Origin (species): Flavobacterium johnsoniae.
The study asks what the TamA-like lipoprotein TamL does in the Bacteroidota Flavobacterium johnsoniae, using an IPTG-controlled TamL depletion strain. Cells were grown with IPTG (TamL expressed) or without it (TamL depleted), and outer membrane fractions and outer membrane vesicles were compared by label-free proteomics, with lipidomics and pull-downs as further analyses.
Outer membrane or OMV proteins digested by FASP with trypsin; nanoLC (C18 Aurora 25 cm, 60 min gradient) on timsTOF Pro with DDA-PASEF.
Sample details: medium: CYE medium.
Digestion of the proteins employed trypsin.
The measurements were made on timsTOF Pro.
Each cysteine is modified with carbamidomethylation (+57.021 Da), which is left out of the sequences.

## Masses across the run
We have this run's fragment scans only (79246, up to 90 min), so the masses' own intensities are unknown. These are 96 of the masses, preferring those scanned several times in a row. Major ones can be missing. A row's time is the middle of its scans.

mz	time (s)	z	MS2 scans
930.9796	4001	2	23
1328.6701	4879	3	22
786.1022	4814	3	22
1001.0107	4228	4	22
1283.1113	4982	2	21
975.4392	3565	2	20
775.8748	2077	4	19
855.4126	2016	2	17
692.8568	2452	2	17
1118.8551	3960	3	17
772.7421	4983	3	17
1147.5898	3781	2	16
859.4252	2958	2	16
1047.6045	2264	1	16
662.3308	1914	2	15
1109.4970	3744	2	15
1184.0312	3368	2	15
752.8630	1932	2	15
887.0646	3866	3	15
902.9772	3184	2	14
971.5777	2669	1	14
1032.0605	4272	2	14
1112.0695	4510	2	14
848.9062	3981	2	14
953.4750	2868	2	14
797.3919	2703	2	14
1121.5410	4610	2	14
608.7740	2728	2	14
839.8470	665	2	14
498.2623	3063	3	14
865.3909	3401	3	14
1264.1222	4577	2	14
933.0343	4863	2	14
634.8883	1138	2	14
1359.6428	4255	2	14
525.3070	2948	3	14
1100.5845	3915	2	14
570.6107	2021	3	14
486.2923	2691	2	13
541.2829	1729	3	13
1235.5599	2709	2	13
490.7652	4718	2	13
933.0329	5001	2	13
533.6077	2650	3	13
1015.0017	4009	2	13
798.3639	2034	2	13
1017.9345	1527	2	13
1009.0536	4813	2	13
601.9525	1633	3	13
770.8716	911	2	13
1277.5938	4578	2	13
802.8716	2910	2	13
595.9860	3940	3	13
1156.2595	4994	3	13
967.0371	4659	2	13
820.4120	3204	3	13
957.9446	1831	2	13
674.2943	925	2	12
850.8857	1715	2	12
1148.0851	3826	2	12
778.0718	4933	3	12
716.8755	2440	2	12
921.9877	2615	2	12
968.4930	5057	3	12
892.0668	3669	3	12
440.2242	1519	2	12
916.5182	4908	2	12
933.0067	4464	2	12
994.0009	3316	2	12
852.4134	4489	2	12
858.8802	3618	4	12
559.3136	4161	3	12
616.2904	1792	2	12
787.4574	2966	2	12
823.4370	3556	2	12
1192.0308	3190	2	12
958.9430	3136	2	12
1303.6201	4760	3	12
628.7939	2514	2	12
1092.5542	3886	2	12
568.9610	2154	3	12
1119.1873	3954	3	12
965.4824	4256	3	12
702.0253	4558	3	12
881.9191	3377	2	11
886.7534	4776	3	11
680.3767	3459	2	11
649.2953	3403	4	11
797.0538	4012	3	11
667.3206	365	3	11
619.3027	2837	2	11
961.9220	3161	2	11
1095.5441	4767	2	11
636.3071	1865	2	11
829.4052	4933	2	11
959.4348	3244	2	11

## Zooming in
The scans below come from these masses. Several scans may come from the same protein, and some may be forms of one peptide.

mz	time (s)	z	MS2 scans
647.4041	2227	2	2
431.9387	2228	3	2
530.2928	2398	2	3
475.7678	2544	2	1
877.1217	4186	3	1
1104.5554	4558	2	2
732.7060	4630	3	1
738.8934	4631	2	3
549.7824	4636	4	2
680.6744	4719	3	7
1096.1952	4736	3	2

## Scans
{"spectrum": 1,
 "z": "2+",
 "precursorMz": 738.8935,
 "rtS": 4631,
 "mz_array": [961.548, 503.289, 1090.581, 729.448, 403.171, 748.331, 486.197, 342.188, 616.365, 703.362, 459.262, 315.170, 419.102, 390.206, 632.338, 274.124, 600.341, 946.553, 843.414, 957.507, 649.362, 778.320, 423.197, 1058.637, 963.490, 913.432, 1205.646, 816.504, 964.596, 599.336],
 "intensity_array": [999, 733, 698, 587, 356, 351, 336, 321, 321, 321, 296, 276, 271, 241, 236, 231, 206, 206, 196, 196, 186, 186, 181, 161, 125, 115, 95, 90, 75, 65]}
Explained peaks: b3 274.124 | y3 390.206 | int. TMLL 459.262 | y4 503.289 | y5-NH3 599.336 | y5 616.365 | y12++ 703.362 | y6 729.448 | b7 748.331 | b8-H2O 843.414 | y8 961.548 | y9 1090.581
Peptide: AMALETMLLLDQK
How sure: confident
Protein: Alpha-2-macroglobulin domain protein (Fjoh_1529, A5FJR3)

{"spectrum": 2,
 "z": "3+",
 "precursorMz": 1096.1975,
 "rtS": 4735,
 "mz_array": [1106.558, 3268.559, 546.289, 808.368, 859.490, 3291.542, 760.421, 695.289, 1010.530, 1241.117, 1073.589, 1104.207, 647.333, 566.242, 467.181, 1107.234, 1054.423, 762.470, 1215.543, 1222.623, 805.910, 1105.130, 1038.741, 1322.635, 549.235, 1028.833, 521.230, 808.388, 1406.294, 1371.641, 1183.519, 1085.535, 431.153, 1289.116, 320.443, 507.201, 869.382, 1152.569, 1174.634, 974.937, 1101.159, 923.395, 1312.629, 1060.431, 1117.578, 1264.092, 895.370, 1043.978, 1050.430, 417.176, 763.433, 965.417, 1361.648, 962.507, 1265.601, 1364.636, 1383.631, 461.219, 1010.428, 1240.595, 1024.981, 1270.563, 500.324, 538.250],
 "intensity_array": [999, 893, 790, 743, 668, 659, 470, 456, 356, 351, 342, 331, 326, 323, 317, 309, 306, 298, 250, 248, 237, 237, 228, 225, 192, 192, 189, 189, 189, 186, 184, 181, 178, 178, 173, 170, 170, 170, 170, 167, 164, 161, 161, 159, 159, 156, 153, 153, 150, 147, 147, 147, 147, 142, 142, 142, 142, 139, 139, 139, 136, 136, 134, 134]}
Explained peaks: b4 467.181 | a5 538.250 | y5 546.289 | b5 566.242 | y6 647.333 | b6 695.289 | y7 760.421 | y15++ 805.910 | b7 808.368 | y8 859.490 | b8 923.395 | b9 1054.423 | y10 1073.589 | y11 1174.634
Peptide: STYDVEIDMTNPNPVTSTFTDVVLTPNSTK
How sure: fairly confident
Protein: Alpha-2-macroglobulin domain protein (Fjoh_1529, A5FJR3)

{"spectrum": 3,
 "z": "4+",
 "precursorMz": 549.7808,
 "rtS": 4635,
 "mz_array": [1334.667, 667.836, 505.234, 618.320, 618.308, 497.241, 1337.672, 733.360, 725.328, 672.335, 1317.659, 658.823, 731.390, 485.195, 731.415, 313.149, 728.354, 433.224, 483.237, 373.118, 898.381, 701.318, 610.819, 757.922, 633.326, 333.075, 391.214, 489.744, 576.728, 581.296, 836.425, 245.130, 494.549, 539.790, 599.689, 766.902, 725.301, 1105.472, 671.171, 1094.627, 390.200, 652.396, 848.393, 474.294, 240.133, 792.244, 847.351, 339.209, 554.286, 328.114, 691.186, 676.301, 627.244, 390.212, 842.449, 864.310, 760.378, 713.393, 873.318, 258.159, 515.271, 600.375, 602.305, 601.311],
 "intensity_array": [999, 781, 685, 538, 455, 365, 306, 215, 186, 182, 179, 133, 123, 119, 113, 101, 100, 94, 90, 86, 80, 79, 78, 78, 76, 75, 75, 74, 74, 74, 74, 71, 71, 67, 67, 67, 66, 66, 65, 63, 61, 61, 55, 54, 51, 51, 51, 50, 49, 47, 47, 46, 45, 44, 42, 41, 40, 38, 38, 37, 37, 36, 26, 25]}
Explained peaks: int. ML 245.130 | y2-H2O 258.159 | y3 390.212 | b8++ 497.241 | y4 505.234 | b10-H2O++ 601.311 | y5 618.320 | b11-H2O++ 658.823 | b11++ 667.836 | y6-H2O 713.393 | b6 728.354 | y6 731.415 | b12++ 733.360 | b7-NH3 848.393 | b11-NH3 1317.659 | b11 1334.667
Peptide: RLDEVDHQILDMLIDNTR
How sure: fairly confident
Protein: Transcriptional regulator (BKM63_18305, A0A1B2U4Y1)

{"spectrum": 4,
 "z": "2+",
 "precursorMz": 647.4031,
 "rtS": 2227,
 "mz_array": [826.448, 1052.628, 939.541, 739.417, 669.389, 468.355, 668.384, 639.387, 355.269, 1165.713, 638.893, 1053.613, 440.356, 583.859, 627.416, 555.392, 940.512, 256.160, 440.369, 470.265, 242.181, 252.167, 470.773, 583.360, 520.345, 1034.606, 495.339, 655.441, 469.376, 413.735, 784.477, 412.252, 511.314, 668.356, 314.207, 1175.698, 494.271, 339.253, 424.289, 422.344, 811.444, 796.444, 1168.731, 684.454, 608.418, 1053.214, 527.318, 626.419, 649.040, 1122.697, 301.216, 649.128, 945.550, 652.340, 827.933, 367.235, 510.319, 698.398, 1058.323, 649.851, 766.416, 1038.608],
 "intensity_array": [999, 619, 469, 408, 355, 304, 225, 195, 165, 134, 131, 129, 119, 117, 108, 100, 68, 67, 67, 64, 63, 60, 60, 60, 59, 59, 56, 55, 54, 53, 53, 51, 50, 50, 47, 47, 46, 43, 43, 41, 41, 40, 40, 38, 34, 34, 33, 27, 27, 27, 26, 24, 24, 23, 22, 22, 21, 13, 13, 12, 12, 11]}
Explained peaks: b2 242.181 | int. LIS 314.207 | b3 355.269 | y8++ 413.735 | b4 468.355 | y9++ 470.265 | y4 510.319 | b5 555.392 | y11++ 583.360 | b6-H2O 608.418 | b6 626.419 | precursor-NH3++ 638.893 | y6 668.384 | y7 739.417 | y8 826.448 | y9 939.541 | y10-H2O 1034.606 | y10 1052.628 | y11 1165.713
Peptide: KLLISAGTVHVR
How sure: confident
Protein: Transcriptional regulator (BKM63_18305, A0A1B2U4Y1)

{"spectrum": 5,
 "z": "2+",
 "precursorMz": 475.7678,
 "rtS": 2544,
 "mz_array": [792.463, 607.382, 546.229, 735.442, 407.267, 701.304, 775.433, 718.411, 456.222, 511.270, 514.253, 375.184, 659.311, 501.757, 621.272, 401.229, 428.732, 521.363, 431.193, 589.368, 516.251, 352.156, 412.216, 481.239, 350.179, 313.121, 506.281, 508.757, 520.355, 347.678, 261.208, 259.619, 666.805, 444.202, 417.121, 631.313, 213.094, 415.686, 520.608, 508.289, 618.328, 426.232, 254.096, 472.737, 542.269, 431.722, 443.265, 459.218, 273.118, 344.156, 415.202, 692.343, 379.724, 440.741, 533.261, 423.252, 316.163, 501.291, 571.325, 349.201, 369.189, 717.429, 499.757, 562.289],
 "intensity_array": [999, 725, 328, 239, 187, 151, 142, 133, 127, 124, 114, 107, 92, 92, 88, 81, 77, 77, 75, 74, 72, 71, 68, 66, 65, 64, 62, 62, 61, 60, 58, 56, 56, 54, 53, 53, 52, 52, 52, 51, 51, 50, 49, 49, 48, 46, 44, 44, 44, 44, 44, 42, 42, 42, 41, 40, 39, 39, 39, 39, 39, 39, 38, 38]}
Explained peaks: int. GQS 273.118 | a4 316.163 | b4 344.156 | y3 407.267 | y8-H2O++ 423.252 | b5 431.193 | y4 520.355 | y5-H2O 589.368 | y5 607.382 | y6-H2O 717.429 | y6-NH3 718.411 | y6 735.442 | y7-NH3 775.433 | y7 792.463
Peptide: SAGQSLFLK
How sure: confident
Protein: Alpha-2-macroglobulin domain protein (Fjoh_1529, A5FJR3)

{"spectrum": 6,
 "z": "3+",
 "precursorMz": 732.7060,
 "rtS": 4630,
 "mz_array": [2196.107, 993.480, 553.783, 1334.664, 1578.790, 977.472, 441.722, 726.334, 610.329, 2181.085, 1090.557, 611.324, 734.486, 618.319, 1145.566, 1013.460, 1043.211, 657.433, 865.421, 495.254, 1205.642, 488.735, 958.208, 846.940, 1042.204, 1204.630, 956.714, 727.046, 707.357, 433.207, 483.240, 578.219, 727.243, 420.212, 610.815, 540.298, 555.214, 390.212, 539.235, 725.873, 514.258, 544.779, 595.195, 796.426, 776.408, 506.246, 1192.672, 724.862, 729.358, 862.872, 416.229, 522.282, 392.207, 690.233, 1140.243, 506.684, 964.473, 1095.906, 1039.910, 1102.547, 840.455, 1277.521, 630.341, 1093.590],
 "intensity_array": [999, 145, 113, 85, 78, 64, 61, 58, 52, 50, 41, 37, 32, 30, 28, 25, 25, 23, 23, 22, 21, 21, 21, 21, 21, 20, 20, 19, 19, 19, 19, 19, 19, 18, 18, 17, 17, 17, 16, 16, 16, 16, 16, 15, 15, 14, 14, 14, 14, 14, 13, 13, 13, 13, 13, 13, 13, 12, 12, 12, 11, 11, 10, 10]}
Same neutral mass as scan 3, in a different charge state and at about the same time. Recurring here: that scan's b11, y3 and y5.
Explained peaks: y3 390.212 | b7++ 433.207 | b8-NH3++ 488.735 | b4 514.258 | b9-H2O++ 544.779 | b9++ 553.783 | b10++ 610.329 | y5 618.319 | y12-H2O++ 725.873 | precursor-NH3+++ 727.046 | b7 865.421 | y8 977.472 | b8 993.480 | y9 1090.557 | b11 1334.664 | b13 1578.790 | precursor 2196.107
Peptide: RLDEVDHQILDMLIDNTR
How sure: fairly confident
Protein: Transcriptional regulator (BKM63_18305, A0A1B2U4Y1)

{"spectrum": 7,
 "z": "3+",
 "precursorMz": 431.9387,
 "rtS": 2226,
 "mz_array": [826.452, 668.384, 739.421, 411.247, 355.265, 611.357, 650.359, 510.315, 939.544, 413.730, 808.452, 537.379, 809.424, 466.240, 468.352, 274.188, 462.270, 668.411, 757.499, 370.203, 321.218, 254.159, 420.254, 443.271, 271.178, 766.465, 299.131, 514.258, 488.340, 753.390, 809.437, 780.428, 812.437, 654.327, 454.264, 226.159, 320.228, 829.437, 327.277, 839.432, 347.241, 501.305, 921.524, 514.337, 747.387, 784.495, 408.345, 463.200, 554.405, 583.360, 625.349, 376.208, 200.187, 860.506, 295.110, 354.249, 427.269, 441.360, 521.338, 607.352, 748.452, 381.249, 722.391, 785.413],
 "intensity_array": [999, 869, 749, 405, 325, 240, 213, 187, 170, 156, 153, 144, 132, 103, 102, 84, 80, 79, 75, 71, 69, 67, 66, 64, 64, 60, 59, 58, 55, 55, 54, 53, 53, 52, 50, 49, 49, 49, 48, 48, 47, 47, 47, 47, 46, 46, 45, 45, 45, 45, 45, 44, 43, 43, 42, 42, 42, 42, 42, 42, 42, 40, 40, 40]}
Same neutral mass as scan 4, at another charge and at about the same time. The peaks in common include that scan's b4, y4, y6, y7, y8, y8++, y9 and y11++.
Explained peaks: y2 274.188 | a3 327.277 | b3 355.265 | y3 411.247 | y8++ 413.730 | b4 468.352 | y4 510.315 | b5-H2O 537.379 | y11++ 583.360 | y5 611.357 | y6 668.384 | y7-NH3 722.391 | y7 739.421 | b8 784.495 | y8-H2O 808.452 | y8-NH3 809.424 | y8 826.452 | y9-H2O 921.524 | y9 939.544
Peptide: KLLISAGTVHVR
How sure: confident
Protein: Transcriptional regulator (BKM63_18305, A0A1B2U4Y1)

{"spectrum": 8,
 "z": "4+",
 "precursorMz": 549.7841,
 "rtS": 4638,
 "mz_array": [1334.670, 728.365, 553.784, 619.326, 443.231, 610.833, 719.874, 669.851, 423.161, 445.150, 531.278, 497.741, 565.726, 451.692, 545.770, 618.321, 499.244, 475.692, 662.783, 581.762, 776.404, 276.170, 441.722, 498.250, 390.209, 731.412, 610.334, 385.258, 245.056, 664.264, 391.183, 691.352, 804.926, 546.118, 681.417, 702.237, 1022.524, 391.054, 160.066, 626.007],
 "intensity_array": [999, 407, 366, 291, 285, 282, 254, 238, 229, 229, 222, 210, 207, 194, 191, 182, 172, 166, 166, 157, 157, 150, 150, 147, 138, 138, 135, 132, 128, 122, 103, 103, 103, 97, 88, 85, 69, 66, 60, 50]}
Same neutral mass as scan 6, at another charge and at about the same time. Shared peaks include scan 6's b9++, b10++, b11, y3 and y5.
Explained peaks: y2 276.170 | y3 390.209 | b9++ 553.784 | b10++ 610.334 | y5 618.321 | b6 728.365 | y6 731.412 | b11 1334.670
Peptide: RLDEVDHQILDMLIDNTR
How sure: fairly confident
Protein: Transcriptional regulator (BKM63_18305, A0A1B2U4Y1)

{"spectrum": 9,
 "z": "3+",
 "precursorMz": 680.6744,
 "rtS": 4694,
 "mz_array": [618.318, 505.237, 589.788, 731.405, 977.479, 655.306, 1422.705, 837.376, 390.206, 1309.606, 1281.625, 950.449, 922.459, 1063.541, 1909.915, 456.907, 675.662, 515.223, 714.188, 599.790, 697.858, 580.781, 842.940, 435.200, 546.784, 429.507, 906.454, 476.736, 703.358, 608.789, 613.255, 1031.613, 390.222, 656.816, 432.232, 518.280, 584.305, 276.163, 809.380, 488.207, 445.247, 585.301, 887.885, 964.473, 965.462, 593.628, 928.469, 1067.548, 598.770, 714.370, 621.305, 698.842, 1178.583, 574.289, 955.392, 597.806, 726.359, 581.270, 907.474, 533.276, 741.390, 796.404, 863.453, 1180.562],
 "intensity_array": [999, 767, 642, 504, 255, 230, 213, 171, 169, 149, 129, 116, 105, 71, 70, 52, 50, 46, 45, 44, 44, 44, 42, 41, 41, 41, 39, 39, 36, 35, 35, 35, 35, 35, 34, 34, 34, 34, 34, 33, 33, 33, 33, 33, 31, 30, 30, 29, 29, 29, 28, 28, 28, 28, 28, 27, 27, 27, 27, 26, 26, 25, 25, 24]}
Relative to scan 3, this peptide measures about 156.09 Da lighter. Recurring here: scan 3's y3, y4, y5 and y6. Moved by the same mass, divided by the ion's charge: scan 3's b11 to 1178.583 (b10 here), b11++ to 589.788 (b10++ here), b12++ to 655.306 (b11++ here).
Explained peaks: y2 276.163 | y3 390.206 | y4-NH3 488.207 | y4 505.237 | b10-H2O++ 580.781 | b10-NH3++ 581.270 | b10++ 589.788 | y5 618.318 | b11++ 655.306 | y6-NH3 714.370 | y12-NH3++ 726.359 | y6 731.405 | a7 809.380 | b7 837.376 | y15++ 906.454 | a8 922.459 | b8 950.449 | y8 977.479 | b9 1063.541 | b10 1178.583 | b11 1309.606 | b12 1422.705 | y16-NH3 1909.915
Peptide: LDEVDHQILDMLIDNTR
How sure: confident
Protein: Transcriptional regulator (BKM63_18305, A0A1B2U4Y1)

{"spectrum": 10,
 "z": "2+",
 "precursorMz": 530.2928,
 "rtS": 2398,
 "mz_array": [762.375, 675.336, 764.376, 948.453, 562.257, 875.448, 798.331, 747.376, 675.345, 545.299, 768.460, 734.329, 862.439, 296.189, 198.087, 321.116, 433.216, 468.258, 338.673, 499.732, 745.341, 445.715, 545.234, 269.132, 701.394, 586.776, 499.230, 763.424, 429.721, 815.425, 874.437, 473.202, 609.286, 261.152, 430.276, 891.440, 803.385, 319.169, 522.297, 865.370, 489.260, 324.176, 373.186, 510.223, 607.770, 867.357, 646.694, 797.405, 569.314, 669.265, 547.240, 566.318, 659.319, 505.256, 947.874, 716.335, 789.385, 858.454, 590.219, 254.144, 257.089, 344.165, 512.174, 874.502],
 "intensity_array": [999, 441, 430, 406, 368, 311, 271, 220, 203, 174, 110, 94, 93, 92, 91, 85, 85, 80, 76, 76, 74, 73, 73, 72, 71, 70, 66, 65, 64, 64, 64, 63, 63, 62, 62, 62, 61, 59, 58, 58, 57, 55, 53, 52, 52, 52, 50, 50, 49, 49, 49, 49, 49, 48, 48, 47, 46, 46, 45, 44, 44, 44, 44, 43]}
Explained peaks: y3 319.169 | y8-NH3++ 429.721 | y4 433.216 | y5-NH3 545.234 | y5 562.257 | y6 675.345 | y7-NH3 745.341 | y7 762.375 | y8 875.448
Peptide: ALISIENGSR
How sure: confident
Protein: Alpha-2-macroglobulin domain protein (Fjoh_1529, A5FJR3)

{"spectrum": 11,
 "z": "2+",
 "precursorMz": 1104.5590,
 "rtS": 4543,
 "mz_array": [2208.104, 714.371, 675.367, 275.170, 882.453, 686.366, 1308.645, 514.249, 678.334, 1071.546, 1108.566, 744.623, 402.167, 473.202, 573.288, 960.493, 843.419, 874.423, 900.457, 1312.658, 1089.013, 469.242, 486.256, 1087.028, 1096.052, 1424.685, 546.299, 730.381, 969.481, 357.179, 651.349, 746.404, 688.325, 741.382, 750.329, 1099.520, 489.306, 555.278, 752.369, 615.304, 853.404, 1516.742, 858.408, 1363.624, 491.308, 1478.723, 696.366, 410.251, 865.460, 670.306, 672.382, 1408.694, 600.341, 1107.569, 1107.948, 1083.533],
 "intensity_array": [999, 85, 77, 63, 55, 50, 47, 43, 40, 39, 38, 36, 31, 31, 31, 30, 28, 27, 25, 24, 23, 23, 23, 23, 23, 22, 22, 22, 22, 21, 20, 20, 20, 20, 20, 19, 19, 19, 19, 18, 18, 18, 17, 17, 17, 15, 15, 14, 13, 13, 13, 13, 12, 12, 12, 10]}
Explained peaks: y2 275.170 | int. VAGE 357.179 | a5 486.256 | y4 489.306 | b5 514.249 | y5-H2O 600.341 | y6 675.367 | a7 686.366 | b7-H2O 696.366 | b7 714.371 | y7 746.404 | b9-H2O 882.453 | b9 900.457 | y9 960.493 | b10-H2O 969.481 | b11-H2O 1083.533 | precursor-NH3++ 1096.052 | y10 1107.569 | y12 1308.645 | b13 1363.624 | b15-NH3 1516.742 | precursor 2208.104
Peptide: LDDGLSLSVSNFDVAGETLQK
How sure: confident
Protein: Alpha-2-macroglobulin domain protein (Fjoh_1529, A5FJR3)

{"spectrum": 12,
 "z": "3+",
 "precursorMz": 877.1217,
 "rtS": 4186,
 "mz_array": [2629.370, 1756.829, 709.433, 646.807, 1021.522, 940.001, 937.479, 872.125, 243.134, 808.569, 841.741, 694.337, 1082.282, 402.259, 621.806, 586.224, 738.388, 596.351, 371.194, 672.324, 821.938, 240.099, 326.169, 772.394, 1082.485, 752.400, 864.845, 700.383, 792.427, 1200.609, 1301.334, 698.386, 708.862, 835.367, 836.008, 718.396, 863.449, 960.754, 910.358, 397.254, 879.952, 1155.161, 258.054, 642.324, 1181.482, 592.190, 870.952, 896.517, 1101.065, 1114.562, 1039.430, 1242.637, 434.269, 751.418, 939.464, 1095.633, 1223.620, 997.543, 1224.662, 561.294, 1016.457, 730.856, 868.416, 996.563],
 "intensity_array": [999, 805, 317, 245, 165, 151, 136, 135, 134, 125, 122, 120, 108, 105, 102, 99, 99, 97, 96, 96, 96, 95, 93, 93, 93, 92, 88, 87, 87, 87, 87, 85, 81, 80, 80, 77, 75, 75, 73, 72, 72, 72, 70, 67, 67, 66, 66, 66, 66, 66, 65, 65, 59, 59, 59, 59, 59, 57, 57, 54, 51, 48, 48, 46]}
Explained peaks: y6 596.351 | b12++ 646.807 | b13-H2O++ 694.337 | y7 709.433 | y17++ 940.001 | y9 996.563 | y18++ 1021.522 | y10 1095.633 | b20++ 1114.562 | y22++ 1200.609 | y11 1224.662 | y23-NH3++ 1242.637 | precursor 2629.370
Peptide: KTLSASYPNTDNLEVTWLHGAIAK
How sure: fairly confident
Protein: Alpha-2-macroglobulin domain protein (Fjoh_1529, A5FJR3)

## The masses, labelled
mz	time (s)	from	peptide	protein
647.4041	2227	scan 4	KLLISAGTVHVR	Transcriptional regulator (A0A1B2U4Y1)
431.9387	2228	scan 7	KLLISAGTVHVR	Transcriptional regulator (A0A1B2U4Y1)
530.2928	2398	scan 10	ALISIENGSR	Alpha-2-macroglobulin domain protein (A5FJR3)
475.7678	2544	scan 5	SAGQSLFLK	Alpha-2-macroglobulin domain protein (A5FJR3)
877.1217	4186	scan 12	KTLSASYPNTDNLEVTWLHGAIAK	Alpha-2-macroglobulin domain protein (A5FJR3)
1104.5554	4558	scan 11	LDDGLSLSVSNFDVAGETLQK	Alpha-2-macroglobulin domain protein (A5FJR3)
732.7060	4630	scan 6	RLDEVDHQILDMLIDNTR	Transcriptional regulator (A0A1B2U4Y1)
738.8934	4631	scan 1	AMALETMLLLDQK	Alpha-2-macroglobulin domain protein (A5FJR3)
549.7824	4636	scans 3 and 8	RLDEVDHQILDMLIDNTR	Transcriptional regulator (A0A1B2U4Y1)
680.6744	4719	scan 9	LDEVDHQILDMLIDNTR	Transcriptional regulator (A0A1B2U4Y1)
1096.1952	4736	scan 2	STYDVEIDMTNPNPVTSTFTDVVLTPNSTK	Alpha-2-macroglobulin domain protein (A5FJR3)

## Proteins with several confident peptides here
- Scans 1, 2, 5, 10, 11 and 12: 6 peptides of Alpha-2-macroglobulin domain protein (Fjoh_1529, A5FJR3). These scans cover residues 646-666, 778-801, 1061-1070, 1382-1411, 1609-1617 and 1640-1652 of its 1895 residues.
- Scans 3, 4, 6, 7, 8 and 9: 3 peptides of Transcriptional regulator (BKM63_18305, A0A1B2U4Y1). These scans cover residues 5-22 and 31-42 of its 159 residues.